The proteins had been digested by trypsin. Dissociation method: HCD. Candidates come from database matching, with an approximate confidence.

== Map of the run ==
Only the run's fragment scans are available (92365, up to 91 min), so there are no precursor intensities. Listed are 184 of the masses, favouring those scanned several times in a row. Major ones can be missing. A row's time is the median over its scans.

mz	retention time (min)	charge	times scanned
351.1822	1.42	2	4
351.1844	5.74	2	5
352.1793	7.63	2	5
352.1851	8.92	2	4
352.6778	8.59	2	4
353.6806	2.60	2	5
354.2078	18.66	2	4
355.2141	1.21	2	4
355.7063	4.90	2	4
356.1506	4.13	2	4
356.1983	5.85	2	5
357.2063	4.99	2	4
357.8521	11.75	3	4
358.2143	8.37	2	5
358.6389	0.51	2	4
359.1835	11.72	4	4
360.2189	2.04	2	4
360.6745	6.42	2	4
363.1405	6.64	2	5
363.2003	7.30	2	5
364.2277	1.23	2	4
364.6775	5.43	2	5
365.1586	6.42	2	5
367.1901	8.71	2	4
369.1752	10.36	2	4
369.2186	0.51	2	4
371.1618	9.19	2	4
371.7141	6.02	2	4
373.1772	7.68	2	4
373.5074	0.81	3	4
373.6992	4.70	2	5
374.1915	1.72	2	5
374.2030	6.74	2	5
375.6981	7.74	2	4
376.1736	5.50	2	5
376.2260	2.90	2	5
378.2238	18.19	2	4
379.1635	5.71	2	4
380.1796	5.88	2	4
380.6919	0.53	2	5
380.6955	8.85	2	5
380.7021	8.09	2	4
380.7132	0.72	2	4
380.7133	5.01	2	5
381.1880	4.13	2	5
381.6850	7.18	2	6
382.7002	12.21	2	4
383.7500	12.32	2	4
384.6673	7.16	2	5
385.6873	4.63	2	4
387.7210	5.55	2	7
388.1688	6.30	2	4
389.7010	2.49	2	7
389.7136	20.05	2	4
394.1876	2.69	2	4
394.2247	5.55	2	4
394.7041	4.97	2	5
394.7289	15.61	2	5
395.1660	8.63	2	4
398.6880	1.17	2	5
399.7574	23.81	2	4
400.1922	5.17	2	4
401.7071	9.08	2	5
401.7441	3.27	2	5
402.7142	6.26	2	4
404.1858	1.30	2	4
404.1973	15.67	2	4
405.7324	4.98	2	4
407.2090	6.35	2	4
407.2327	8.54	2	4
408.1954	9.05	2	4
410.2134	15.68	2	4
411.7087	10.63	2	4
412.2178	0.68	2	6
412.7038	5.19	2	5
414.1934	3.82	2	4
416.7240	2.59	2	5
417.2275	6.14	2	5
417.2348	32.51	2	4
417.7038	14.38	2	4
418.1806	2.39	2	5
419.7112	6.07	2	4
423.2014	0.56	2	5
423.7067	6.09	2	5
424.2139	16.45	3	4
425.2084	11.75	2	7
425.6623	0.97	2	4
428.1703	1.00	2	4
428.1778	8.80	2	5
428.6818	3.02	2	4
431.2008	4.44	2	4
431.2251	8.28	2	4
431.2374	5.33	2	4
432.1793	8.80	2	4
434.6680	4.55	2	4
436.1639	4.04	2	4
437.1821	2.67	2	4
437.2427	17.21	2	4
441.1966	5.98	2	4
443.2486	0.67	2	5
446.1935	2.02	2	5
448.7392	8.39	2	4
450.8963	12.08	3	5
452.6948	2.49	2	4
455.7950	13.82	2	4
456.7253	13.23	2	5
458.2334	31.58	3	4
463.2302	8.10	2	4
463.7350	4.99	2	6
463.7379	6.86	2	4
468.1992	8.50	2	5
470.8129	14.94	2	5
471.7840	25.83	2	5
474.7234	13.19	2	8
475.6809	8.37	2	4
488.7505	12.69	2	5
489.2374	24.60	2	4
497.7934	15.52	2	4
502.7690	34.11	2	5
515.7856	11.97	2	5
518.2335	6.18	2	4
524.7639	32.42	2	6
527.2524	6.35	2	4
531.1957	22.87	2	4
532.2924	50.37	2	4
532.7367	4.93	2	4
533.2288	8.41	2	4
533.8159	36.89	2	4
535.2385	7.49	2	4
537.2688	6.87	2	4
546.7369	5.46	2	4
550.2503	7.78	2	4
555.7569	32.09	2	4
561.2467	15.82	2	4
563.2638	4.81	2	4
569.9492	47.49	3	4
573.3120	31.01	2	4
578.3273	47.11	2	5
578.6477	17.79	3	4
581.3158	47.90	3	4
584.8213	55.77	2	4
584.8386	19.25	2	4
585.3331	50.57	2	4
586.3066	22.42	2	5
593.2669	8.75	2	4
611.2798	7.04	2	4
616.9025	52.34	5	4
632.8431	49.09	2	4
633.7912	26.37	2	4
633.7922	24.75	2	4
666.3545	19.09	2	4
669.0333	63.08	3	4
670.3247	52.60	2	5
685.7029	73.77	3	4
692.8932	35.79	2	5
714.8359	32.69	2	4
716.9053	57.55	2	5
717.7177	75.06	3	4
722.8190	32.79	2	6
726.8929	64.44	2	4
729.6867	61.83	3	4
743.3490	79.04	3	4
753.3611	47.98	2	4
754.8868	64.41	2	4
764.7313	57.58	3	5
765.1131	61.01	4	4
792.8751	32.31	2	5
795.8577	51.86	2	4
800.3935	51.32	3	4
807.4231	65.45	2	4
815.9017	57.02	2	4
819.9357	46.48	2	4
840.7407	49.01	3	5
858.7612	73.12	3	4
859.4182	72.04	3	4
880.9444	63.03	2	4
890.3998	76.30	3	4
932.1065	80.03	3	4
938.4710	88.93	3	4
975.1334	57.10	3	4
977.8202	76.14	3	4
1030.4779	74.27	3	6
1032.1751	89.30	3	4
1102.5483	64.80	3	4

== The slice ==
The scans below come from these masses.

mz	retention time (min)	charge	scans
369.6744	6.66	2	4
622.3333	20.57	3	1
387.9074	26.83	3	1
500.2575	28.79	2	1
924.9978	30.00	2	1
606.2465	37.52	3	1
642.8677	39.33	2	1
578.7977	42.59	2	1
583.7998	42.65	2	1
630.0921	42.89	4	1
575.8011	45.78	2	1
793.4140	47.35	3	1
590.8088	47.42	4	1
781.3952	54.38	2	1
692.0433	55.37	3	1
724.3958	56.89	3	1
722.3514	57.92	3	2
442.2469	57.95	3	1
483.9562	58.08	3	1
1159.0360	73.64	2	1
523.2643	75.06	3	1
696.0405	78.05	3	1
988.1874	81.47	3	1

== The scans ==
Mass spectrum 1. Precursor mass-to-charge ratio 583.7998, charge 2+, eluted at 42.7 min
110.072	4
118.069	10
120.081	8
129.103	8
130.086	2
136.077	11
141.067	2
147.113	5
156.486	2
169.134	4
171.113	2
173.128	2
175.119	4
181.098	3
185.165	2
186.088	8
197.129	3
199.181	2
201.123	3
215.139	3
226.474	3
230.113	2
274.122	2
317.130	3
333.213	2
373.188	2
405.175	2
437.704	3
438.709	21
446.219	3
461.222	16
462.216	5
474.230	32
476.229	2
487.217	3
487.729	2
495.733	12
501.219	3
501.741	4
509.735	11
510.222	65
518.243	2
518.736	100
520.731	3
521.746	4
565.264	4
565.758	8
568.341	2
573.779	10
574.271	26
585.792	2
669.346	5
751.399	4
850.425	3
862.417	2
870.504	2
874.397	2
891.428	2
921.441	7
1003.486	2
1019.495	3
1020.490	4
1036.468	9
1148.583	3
Peptide: ANMVASLM(ox)SVK (fairly confident)
Peaks accounted for: 129.103: y1-18, 130.086: y1-17, 147.113: y1, 186.088: b2, 317.130: b3, 333.213: y3, 574.271: b6, 669.346: b7-18, 751.399: y7, 1020.490: b10

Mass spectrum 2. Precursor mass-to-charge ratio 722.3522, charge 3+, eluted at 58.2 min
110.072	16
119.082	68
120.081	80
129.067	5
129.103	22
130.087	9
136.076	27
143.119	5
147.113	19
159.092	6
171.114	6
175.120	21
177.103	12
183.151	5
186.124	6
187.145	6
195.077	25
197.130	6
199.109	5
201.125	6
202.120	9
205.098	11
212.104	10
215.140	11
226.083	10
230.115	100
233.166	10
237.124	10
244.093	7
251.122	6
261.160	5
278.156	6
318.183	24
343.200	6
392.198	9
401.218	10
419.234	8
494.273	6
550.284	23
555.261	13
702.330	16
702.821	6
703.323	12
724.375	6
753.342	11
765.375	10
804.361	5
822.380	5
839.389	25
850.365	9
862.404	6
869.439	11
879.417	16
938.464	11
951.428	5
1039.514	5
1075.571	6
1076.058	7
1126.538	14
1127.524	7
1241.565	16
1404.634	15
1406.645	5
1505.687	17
Peptide: TQIGFITYDSTVHFYNMK (confident)
Peaks accounted for: 110.072: Imm-H, 120.081: Imm-F, 129.103: y1-18, 130.087: y1-17, 136.076: Imm-Y, 143.119: int IG-28, 147.113: y1, 171.114: int IG, 177.103: int GF-28, 187.145: int IT-28, 197.130: int IT-18, 201.125: int TV, 202.120: a2, 205.098: int GF, 212.104: b2-18, 215.140: int IT, 230.115: b2, 233.166: int FI-28, 261.160: int FI, 278.156: y2, 318.183: int IGF, 343.200: b3, 392.198: y3, 419.234: int GFIT, 555.261: y4, 702.330: y5, 702.821: y11^2, 753.342: y12^2, 839.389: y6, 938.464: y7, 1039.514: b9, 1126.538: b10, 1241.565: y10, 1404.634: y11, 1505.687: y12

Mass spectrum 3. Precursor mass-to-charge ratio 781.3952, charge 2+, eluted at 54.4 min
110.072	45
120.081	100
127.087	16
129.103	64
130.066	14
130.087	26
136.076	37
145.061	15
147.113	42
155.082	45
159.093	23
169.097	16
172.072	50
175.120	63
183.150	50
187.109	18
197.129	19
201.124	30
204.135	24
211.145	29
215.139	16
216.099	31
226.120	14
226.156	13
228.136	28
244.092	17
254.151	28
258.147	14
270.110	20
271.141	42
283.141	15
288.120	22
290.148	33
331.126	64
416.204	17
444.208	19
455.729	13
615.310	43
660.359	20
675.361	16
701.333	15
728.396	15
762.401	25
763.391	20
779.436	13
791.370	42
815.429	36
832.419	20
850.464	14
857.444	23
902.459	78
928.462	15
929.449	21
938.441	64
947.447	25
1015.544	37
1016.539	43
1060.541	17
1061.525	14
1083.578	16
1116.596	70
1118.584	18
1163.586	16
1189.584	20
Peptide: SGADITISSLPIDDR at M+2 (fairly confident)
Peaks accounted for: 145.061: b2, 175.120: y1, 216.099: b3, 244.092: int GAD, 290.148: y2, 331.126: b4, 444.208: b5, 615.310: y5, 728.396: y6, 815.429: y7, 832.419: b9, 902.459: y8, 1015.544: y9, 1016.539: y9 iso1, 1116.596: y10

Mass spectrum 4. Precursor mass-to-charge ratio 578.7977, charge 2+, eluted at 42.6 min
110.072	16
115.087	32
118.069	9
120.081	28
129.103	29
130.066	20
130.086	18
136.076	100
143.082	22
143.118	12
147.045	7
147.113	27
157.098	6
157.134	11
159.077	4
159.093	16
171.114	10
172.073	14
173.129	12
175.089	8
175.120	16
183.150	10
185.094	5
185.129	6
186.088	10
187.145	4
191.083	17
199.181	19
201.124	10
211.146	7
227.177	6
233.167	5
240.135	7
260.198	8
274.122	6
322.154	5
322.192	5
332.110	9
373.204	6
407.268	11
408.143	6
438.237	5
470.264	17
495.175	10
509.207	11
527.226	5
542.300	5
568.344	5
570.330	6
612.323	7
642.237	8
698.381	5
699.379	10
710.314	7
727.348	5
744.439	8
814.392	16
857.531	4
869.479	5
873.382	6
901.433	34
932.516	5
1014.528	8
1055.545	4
Peptide: AALSDEYFIK (confident)
Peaks accounted for: 115.087: a2, 120.081: Imm-F, 129.103: y1-18, 130.086: y1-17, 136.076: Imm-Y, 143.082: b2, 147.113: y1, 157.134: int AL-28, 173.129: int LS-28, 185.129: int AL, 201.124: int LS, 260.198: y2, 332.110: int SDE, 407.268: y3, 408.143: int DEY, 495.175: int SDEY, 570.330: y4, 699.379: y5, 901.433: y7

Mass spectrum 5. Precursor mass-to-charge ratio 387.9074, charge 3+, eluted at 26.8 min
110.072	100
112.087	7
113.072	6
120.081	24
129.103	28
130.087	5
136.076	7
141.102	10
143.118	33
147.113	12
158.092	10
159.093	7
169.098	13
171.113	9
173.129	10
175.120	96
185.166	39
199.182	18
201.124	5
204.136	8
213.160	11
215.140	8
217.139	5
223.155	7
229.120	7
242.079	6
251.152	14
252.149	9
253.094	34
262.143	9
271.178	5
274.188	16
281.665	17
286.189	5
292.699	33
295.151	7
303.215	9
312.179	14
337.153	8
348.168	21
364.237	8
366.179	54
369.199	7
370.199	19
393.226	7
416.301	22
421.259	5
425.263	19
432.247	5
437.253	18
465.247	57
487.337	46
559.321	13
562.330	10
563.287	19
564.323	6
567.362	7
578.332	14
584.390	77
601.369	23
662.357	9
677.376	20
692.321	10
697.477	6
Peptide: HDLVLPALKR (confident)
Peaks accounted for: 110.072: Imm-H, 112.087: Imm-R-17, 141.102: int PA-28, 158.092: y1-17, 169.098: int PA, 175.120: y1, 185.166: int LV-28, 201.124: int DL-28, 213.160: int LV, 229.120: int DL, 253.094: b2, 286.189: y2-17, 292.699: y5^2, 303.215: y2, 348.168: b3-18, 366.179: b3, 416.301: y3, 437.253: a4, 465.247: b4, 487.337: y4, 567.362: y5-17, 578.332: b5, 584.390: y5, 697.477: y6

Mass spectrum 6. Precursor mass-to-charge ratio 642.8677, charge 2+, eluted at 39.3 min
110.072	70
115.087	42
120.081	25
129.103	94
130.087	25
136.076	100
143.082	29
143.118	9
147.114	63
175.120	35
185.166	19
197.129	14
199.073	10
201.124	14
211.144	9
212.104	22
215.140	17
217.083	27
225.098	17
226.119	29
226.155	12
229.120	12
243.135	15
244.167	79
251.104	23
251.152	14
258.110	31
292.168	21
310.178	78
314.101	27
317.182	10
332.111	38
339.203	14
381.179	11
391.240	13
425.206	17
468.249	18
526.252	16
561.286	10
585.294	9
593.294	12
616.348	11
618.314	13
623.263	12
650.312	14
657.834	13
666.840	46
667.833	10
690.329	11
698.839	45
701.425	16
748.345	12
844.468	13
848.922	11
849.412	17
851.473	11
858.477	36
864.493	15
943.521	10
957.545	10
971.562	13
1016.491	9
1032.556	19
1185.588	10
Peptide: no confident match

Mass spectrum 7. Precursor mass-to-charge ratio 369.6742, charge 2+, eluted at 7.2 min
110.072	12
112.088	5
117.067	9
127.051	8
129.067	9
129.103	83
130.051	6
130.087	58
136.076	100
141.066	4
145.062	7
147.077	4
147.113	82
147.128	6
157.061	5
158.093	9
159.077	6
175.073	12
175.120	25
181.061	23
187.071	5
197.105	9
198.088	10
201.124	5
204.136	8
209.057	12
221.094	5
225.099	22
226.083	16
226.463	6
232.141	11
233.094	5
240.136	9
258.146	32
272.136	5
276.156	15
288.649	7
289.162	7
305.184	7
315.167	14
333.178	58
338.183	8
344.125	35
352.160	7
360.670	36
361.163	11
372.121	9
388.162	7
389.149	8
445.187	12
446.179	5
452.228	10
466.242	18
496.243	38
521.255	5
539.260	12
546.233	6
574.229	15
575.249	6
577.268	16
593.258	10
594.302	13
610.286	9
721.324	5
Peptide: unidentified

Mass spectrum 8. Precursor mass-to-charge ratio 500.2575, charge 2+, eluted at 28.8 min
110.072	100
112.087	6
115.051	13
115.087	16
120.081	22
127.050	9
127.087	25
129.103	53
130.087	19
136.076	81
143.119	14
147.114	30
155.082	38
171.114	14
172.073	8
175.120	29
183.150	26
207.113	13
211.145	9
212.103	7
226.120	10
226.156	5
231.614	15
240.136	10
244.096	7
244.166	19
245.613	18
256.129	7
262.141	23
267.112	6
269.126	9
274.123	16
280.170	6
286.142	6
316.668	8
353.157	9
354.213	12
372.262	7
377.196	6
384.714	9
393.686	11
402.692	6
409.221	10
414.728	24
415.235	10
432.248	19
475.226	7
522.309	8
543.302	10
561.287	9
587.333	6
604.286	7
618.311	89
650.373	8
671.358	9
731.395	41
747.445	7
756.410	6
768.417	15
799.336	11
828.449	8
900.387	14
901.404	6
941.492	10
Peptide: GGGPLGEGLDK (confident)
Peaks accounted for: 115.051: b2, 129.103: y1-18, 130.087: y1-17, 147.114: y1, 172.073: b3, 212.103: int GGP, 244.096: int GEG, 262.141: y2, 269.126: b4, 286.142: int GLD, 414.728: y8^2, 432.248: y4, 561.287: y5, 618.311: y6, 731.395: y7, 828.449: y8

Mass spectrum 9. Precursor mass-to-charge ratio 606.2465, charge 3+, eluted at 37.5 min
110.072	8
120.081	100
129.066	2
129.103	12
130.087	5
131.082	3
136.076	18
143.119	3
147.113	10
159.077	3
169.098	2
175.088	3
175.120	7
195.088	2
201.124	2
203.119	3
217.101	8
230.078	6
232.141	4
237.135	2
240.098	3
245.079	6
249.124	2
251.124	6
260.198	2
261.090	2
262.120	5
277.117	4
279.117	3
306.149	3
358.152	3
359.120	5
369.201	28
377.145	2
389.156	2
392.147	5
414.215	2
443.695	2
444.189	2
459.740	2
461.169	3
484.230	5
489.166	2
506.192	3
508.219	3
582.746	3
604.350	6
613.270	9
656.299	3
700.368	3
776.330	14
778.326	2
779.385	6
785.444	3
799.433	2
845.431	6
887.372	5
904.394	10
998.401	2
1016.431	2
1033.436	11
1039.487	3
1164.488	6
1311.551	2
Peptide: FNDEFMEQYEDHRG (confident)
Peaks accounted for: 110.072: Imm-H, 120.081: Imm-F, 136.076: Imm-Y, 230.078: int ND, 232.141: y2, 245.079: int DE, 249.124: int EF-28, 251.124: int FM-28, 261.090: int ME, 262.120: b2, 277.117: int EF, 279.117: int FM, 359.120: int NDE, 369.201: y3, 377.145: b3, 392.147: int DEF, 443.695: y7-18^2, 444.189: y7-17^2, 484.230: y4, 489.166: b4-17, 506.192: b4, 508.219: y8-18^2, 582.746: y9^2, 613.270: y5, 776.330: y6, 887.372: y7-17, 904.394: y7, 1033.436: y8, 1164.488: y9, 1311.551: y10

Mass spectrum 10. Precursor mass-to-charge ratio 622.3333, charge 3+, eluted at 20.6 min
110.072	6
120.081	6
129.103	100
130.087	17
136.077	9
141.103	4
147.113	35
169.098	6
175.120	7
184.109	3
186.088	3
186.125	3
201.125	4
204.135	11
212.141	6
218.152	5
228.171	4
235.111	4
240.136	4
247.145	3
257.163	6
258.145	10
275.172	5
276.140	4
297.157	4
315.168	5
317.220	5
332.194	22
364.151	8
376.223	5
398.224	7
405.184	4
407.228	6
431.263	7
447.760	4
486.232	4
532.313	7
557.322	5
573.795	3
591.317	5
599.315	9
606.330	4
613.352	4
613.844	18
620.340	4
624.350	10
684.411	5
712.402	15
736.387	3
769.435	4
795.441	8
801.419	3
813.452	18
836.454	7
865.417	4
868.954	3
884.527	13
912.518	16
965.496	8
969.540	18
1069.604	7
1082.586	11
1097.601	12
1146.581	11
Peptide: KYAEVKPALENM(ox)VSAAK (fairly confident)
Peaks accounted for: 129.103: y1-18, 130.087: y1-17, 136.077: Imm-Y, 147.113: y1, 201.125: y2-17, 218.152: y2, 376.223: y4, 573.795: y11^2, 591.317: b5, 736.387: b13-18^2, 801.419: y8-64, 865.417: y8, 868.954: y16^2, 1082.586: y11-64, 1146.581: y11
Apparently also in the isolation window: RAEELITVGQK [z=2] - 275.172: y2, 332.194: y3, 431.263: y4, 486.232: b4, 532.313: y5, 599.315: b5, 712.402: b6, 813.452: b7, 912.518: b8, 969.540: b9, 1097.601: b10

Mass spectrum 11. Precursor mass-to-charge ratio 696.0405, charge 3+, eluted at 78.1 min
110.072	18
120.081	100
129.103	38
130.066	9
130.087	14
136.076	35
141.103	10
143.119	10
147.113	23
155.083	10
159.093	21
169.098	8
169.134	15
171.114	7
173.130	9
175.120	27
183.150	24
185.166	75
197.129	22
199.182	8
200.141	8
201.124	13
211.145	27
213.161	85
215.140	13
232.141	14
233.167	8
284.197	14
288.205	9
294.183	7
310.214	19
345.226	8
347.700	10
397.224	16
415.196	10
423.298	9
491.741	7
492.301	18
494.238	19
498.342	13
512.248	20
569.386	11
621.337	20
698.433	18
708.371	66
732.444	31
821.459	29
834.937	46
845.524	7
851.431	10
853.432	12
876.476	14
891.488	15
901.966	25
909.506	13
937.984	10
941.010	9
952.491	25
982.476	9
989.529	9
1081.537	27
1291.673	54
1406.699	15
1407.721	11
Peptide: VLAPGGGKDPIEMLSEFLGR (confident)
Peaks accounted for: 120.081: Imm-F, 141.103: int AP-28, 143.119: int LG-28, 155.083: int PG, 169.098: int AP, 171.114: int LG, 173.130: int LS-28, 175.120: y1, 183.150: int PI-28, 185.166: a2, 201.124: int LS, 211.145: int PI, 213.161: b2, 232.141: y2, 284.197: b3, 345.226: y3, 492.301: y4, 512.248: int PGGGKD, 621.337: y5, 708.371: y6, 821.459: y7, 853.432: y16^2, 901.966: y17^2, 952.491: y8, 1081.537: y9, 1291.673: y11, 1406.699: y12

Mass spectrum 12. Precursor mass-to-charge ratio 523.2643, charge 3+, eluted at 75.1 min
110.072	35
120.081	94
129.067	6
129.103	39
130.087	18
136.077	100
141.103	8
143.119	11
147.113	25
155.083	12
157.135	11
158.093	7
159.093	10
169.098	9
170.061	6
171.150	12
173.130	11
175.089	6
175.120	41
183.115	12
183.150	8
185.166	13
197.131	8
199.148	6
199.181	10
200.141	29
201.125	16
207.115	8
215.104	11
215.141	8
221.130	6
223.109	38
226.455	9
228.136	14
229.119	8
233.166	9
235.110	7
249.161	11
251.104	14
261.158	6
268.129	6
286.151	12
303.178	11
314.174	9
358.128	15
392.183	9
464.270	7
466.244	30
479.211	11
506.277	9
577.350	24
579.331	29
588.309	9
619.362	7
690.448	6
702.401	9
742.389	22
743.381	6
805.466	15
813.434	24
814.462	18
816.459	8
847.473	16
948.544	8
Peptide: SYLDYIAYLYQR (confident)
Peaks accounted for: 136.077: Imm-Y, 158.093: y1-17, 175.120: y1, 223.109: a2, 251.104: b2, 286.151: y2-17, 303.178: y2, 392.183: int YLD, 466.244: y3, 479.211: b4, 579.331: y4, 742.389: y5, 813.434: y6

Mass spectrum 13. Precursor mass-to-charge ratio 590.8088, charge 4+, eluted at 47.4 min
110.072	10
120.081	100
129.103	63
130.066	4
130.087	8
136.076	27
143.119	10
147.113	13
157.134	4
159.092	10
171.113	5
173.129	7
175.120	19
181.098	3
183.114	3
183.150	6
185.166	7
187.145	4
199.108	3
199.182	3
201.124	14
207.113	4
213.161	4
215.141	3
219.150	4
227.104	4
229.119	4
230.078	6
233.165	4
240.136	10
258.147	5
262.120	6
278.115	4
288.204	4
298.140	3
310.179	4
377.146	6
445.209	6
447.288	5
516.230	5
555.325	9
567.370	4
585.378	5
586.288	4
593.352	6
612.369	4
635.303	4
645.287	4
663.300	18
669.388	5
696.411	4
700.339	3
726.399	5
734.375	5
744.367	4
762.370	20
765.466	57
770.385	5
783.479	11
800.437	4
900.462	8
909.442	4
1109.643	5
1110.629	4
Peptide: KEEEFVFNDISEKPT(-h2o)PSILR (leaning) / KEEEFVFNDISEKPTPS(-h2o)ILR (doubtful)
Peaks accounted for under the best match: 120.081: Imm-F, 173.129: int IS-28, 175.120: y1, 181.098: int PT(-h2o), 183.114: int IS-18, 201.124: int IS, 229.119: int DI, 230.078: int ND, 240.136: b2-18, 258.147: b2, 262.120: int FN, 288.204: y2, 377.146: int FND, 447.288: y8^2, 516.230: b4, 555.325: y10^2, 567.370: y5-18, 585.378: y5, 645.287: b5-18, 663.300: b5, 669.388: y12^2, 726.399: y13^2, 734.375: a6, 744.367: b6-18, 762.370: b6, 765.466: y7, 909.442: b7, 1109.643: y10

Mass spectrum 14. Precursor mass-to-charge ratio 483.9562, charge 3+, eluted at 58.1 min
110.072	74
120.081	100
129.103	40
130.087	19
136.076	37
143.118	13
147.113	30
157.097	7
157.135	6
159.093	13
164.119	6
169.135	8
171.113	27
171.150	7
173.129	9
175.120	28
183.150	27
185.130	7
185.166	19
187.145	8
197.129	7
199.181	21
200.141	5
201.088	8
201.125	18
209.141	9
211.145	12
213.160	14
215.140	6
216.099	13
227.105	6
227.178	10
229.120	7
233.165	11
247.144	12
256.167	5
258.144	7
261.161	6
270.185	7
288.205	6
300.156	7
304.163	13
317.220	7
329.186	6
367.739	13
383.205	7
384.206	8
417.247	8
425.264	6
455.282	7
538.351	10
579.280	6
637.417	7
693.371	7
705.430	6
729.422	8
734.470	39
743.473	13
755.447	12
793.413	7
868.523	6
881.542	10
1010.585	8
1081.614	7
Peptide: LGVVAEFPVLHLR (confident)
Peaks accounted for: 110.072: Imm-H, 120.081: Imm-F, 129.103: int GV-28, 143.118: a2, 157.097: int GV, 169.135: int PV-28, 171.113: b2, 175.120: y1, 185.166: int VL-28, 197.129: int PV, 201.088: int AE, 213.160: int VL, 256.167: int GVV, 270.185: b3, 288.205: y2, 300.156: int VAE, 367.739: y6^2, 425.264: y3, 538.351: y4, 637.417: y5, 734.470: y6, 881.542: y7, 1010.585: y8, 1081.614: y9

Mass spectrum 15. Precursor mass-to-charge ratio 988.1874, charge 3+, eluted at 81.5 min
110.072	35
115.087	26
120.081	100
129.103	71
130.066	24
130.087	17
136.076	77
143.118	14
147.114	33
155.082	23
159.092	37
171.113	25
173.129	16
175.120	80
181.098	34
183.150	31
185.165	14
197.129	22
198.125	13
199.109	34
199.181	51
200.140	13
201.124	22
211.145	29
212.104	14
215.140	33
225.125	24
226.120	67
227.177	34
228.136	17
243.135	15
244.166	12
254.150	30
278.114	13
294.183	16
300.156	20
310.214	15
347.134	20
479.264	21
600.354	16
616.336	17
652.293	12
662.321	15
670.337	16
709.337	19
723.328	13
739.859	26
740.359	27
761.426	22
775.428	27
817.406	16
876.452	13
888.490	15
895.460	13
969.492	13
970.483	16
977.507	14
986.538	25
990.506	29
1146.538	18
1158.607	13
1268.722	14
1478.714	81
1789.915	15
Peptide: ILFDTANLLTAPTIPTTNTFFHEAWK (fairly confident)
Peaks accounted for: 110.072: Imm-H, 120.081: Imm-F, 129.103: y1-18, 130.087: y1-17, 147.114: y1, 159.092: Imm-W, 199.181: a2, 227.177: b2, 300.156: int PTT, 662.321: int PTTNTF, 670.337: y5, 739.859: y12^2, 740.359: y12^2 iso1, 817.406: y6, 888.490: b8, 895.460: y15^2, 1478.714: y12, 1789.915: y15

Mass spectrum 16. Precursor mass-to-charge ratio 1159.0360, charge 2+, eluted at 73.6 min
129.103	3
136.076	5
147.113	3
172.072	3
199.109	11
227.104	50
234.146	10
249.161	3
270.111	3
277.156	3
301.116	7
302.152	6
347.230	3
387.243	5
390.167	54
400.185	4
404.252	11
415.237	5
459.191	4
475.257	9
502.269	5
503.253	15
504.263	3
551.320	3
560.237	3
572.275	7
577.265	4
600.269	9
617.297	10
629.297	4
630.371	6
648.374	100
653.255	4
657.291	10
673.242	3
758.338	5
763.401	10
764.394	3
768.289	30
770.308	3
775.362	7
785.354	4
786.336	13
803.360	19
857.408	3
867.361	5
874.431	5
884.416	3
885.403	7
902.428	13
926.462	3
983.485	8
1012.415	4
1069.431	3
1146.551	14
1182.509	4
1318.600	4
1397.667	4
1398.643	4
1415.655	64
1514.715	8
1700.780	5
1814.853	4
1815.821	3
Peptide: PEYLNGEVPGDYGYDPFGLSK (confident)
Peaks accounted for: 129.103: y1-18, 136.076: Imm-Y, 147.113: y1, 172.072: int NG, 199.109: a2, 227.104: b2, 234.146: y2, 249.161: int YL-28, 270.111: int PGD, 277.156: int YL, 301.116: int NGE, 302.152: int PFG, 347.230: y3, 390.167: b3, 400.185: int NGEV, 404.252: y4, 415.237: int PFGL, 475.257: a4, 502.269: int PFGLS, 503.253: b4, 551.320: y5, 600.269: b5-17, 617.297: b5, 648.374: y6, 653.255: int PGDYGY, 657.291: b6-17, 763.401: y7, 775.362: a7, 785.354: b7-18, 786.336: b7-17, 803.360: b7, 874.431: a8, 884.416: b8-18, 885.403: b8-17, 902.428: b8, 926.462: y8, 983.485: y9, 1146.551: y10, 1318.600: y12, 1415.655: y13, 1514.715: y14, 1700.780: y16

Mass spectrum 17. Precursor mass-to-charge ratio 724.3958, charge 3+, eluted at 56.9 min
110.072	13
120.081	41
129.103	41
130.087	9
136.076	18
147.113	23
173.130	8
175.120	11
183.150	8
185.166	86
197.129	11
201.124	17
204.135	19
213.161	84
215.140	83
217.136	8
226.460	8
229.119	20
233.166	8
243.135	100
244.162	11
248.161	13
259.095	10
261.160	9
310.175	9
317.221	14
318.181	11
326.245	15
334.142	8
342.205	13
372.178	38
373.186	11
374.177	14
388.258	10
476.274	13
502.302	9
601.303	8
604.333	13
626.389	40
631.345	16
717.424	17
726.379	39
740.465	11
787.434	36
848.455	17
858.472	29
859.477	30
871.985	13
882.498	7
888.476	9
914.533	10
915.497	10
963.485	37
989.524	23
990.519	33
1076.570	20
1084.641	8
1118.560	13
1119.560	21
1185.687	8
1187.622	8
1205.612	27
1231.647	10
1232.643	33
Peptide: LDLSPFQNATGLSSPLSAKPK (tentative) / LDLSPFQNATGISSPLSAKPK (tentative)
Peaks accounted for under the best match: 120.081: Imm-F, 129.103: y1-18, 130.087: y1-17, 147.113: y1, 201.124: a2, 229.119: b2, 244.162: y2, 342.205: b3, 626.389: y6-17, 740.465: y7, 871.985: y17^2, 914.533: y9, 915.497: y18^2, 1084.641: y11, 1185.687: y12
Apparently also in the isolation window: LEEIDMLQEVTK [z=2] - 243.135: b2, 248.161: y2, 372.178: b3, 476.274: y4, 604.333: y5, 848.455: y7, 963.485: y8, 1076.570: y9, 1205.612: y10

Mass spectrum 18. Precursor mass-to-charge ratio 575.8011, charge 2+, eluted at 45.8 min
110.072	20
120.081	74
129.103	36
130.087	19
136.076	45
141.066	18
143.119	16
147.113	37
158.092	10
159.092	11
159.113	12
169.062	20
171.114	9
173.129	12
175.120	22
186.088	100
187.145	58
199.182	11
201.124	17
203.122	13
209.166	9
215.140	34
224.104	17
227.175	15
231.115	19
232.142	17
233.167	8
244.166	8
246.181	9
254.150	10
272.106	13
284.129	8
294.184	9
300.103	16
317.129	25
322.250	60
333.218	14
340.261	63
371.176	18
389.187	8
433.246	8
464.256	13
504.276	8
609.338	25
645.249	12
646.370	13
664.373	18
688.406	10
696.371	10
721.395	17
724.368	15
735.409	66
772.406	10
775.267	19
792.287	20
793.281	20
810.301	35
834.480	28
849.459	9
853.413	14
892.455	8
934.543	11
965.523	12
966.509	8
Relative to scan 1, the neutral mass is about 16.00 Da lighter. The peaks in common include that scan's b2, b3, y1 and y3. Moved by the same mass: that scan's y7 to 735.409.
Peptide: ANMVASLMSVK (confident)
Peaks accounted for: 129.103: y1-18, 130.087: y1-17, 147.113: y1, 158.092: a2, 169.062: b2-17, 186.088: b2, 246.181: y2, 300.103: b3-17, 317.129: b3, 333.218: y3, 389.187: int MVAS, 464.256: y4, 664.373: y6, 735.409: y7, 834.480: y8, 965.523: y9

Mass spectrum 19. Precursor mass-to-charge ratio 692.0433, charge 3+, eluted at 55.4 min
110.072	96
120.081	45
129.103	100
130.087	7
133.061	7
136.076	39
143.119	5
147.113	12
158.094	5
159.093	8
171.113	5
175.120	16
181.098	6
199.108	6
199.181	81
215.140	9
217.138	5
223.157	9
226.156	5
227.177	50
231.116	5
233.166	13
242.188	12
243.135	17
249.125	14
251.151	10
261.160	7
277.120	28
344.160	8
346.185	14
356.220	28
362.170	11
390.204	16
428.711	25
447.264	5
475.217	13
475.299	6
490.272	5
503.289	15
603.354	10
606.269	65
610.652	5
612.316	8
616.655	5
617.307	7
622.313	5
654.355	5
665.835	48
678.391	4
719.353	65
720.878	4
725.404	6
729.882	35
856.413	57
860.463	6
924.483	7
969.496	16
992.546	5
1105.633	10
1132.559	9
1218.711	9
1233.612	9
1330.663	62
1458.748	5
Peptide: LLEFIKPTYIHIMENGR (confident)
Peaks accounted for: 110.072: Imm-H, 120.081: Imm-F, 136.076: Imm-Y, 158.094: y1-17, 171.113: int PT-28, 175.120: y1, 181.098: int PT-18, 199.108: int PT, 199.181: a2, 215.140: int LE-28, 223.157: int IH-28, 226.156: int KP, 227.177: b2, 233.166: int FI-28, 242.188: int IK, 243.135: int LE, 249.125: int EF-28, 251.151: int IH, 261.160: int FI, 277.120: int EF, 344.160: int PTY-18, 346.185: y3, 356.220: b3, 362.170: int PTY, 390.204: int LEF, 428.711: y7^2, 503.289: b4, 606.269: y5, 612.316: int PTYIH, 616.655: y15^3, 617.307: y10^2, 654.355: y16^3, 665.835: y11^2, 678.391: b11^2, 719.353: y6, 720.878: y12-18^2, 725.404: int PTYIHI, 729.882: y12^2, 856.413: y7, 924.483: y15^2, 969.496: y8, 1105.633: b9, 1132.559: y9, 1218.711: b10, 1233.612: y10, 1330.663: y11, 1458.748: y12

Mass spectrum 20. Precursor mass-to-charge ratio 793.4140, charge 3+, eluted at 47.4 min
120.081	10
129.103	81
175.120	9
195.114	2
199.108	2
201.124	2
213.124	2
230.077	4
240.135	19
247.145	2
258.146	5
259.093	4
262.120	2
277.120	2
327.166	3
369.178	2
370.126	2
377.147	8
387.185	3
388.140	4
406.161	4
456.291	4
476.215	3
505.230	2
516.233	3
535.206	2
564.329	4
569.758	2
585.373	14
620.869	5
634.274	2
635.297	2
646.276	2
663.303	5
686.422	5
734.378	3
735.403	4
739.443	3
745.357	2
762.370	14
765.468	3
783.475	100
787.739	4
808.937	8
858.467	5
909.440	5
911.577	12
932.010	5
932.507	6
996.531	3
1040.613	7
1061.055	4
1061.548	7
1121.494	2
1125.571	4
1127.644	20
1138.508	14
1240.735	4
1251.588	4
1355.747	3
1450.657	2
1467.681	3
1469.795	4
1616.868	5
Peptide: KEEEFVFNDISEKPTPSILR (confident)
Peaks accounted for: 120.081: Imm-F, 175.120: y1, 199.108: int PT, 201.124: int IS, 230.077: int ND, 240.135: b2-18, 247.145: int FV, 258.146: b2, 259.093: int EE, 262.120: int FN, 277.120: int EF, 369.178: b3-18, 377.147: int FND, 387.185: b3, 406.161: int EEF, 456.291: y8^2, 476.215: int VFND, 505.230: int EEFV, 516.233: b4, 535.206: int EEEF, 564.329: y10^2, 569.758: b9^2, 585.373: y5, 620.869: y11^2, 646.276: b5-17, 663.303: b5, 686.422: y6, 734.378: a6, 735.403: y13^2, 762.370: b6, 765.468: y7-18, 783.475: y7, 787.739: parent-17^3, 808.937: y14^2, 858.467: y15^2, 909.440: b7, 911.577: y8, 932.010: y16^2, 932.507: y16^2 iso1, 996.531: y17^2, 1040.613: y9, 1061.055: y18^2, 1061.548: y18^2 iso1, 1121.494: b9-17, 1125.571: y19^2, 1127.644: y10, 1138.508: b9, 1240.735: y11, 1251.588: b10, 1355.747: y12, 1450.657: b12-17, 1467.681: b12, 1469.795: y13, 1616.868: y14

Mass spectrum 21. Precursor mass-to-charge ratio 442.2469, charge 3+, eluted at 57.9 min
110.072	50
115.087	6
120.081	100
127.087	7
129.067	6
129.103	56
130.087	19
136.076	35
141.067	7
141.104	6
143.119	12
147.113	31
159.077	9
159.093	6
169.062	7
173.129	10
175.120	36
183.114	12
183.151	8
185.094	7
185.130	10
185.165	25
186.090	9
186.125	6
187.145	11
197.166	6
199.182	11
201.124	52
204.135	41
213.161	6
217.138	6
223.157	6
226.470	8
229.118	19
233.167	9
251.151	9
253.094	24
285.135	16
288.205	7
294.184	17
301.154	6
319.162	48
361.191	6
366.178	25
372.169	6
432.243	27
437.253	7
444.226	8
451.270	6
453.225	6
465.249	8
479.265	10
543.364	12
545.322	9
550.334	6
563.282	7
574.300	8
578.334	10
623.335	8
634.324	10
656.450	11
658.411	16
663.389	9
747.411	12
Peptide: VLDHLLAMLN(deam)GK (confident)
Peaks accounted for: 110.072: Imm-H, 129.103: y1-18, 130.087: y1-17, 147.113: y1, 185.165: a2, 186.125: y2-18, 204.135: y2, 213.161: b2, 301.154: y3-18, 319.162: y3, 366.178: int LDH, 432.243: y4, 437.253: a4, 465.249: b4, 479.265: int LDHL, 550.334: a5, 563.282: y5, 578.334: b5, 634.324: y6, 747.411: y7

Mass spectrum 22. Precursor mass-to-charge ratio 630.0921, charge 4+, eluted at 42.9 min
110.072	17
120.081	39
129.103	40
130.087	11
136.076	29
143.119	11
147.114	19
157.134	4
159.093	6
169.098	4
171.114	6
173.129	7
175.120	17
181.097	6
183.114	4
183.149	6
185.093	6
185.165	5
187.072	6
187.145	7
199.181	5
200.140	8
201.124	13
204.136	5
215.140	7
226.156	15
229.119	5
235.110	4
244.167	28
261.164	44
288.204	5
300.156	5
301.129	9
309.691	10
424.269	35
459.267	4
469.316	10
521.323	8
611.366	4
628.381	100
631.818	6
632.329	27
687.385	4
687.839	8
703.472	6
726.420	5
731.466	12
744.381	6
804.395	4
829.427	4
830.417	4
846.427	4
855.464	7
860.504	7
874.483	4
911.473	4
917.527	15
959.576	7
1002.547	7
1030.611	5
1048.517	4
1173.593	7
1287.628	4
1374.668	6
Peptide: unknown

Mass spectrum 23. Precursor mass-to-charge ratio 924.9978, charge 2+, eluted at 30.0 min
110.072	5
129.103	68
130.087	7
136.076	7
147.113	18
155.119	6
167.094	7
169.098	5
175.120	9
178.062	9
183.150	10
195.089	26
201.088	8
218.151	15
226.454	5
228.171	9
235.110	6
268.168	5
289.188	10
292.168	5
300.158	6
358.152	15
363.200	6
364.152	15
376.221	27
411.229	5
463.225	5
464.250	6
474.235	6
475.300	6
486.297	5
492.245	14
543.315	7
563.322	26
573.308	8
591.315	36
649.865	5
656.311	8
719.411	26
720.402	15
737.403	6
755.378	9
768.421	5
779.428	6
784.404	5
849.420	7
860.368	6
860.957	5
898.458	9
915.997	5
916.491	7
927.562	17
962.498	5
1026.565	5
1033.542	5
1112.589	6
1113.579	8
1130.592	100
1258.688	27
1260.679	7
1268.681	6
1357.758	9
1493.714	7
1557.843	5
Against scan 10, this peptide measures about 16.00 Da lighter. Recurring here: that scan's b5, y1, y2 and y4. Shifted by that mass, divided by the ion's charge: that scan's y8 to 849.420, y11 to 1130.592, y16^2 to 860.957.
Peptide: KYAEVKPALENMVSAAK (confident)
Peaks accounted for: 129.103: y1-18, 130.087: y1-17, 136.076: Imm-Y, 147.113: y1, 169.098: int PA, 201.088: int AE, 218.151: y2, 228.171: int VK, 235.110: int YA, 289.188: y3, 292.168: b2, 300.158: int AEV, 363.200: b3, 364.152: int YAE, 376.221: y4, 411.229: int PALE, 464.250: a4, 474.235: b4-18, 492.245: b4, 563.322: a5, 573.308: b5-18, 591.315: b5, 656.311: int PALENM, 719.411: b6, 737.403: b13^2, 779.428: y15^2, 849.420: y8, 860.957: y16^2, 915.997: parent-18^2, 916.491: parent-17^2, 962.498: y9, 1033.542: y10, 1112.589: b10-17, 1113.579: y11-17, 1130.592: y11, 1258.688: y12, 1357.758: y13, 1557.843: y15

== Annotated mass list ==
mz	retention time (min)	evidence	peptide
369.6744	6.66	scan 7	unassigned
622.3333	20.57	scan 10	KYAEVKPALENM(ox)VSAAK
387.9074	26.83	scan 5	HDLVLPALKR
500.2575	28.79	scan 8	GGGPLGEGLDK
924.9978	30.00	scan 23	KYAEVKPALENMVSAAK
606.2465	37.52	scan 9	FNDEFMEQYEDHRG
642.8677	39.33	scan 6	unassigned
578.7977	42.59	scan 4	AALSDEYFIK
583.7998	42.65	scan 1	ANMVASLM(ox)SVK
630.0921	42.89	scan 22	unassigned
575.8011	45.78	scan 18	ANMVASLMSVK
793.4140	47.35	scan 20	KEEEFVFNDISEKPTPSILR
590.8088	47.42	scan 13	KEEEFVFNDISEKPT(-h2o)PSILR (site uncertain)
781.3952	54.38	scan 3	SGADITISSLPIDDR at M+2
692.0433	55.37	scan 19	LLEFIKPTYIHIMENGR
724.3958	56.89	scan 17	LDLSPFQNATGLSSPLSAKPK (I or L uncertain)
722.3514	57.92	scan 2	TQIGFITYDSTVHFYNMK
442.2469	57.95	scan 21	VLDHLLAMLN(deam)GK
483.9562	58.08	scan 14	LGVVAEFPVLHLR
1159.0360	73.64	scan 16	PEYLNGEVPGDYGYDPFGLSK
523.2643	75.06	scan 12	SYLDYIAYLYQR
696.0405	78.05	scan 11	VLAPGGGKDPIEMLSEFLGR
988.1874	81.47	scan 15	ILFDTANLLTAPTIPTTNTFFHEAWK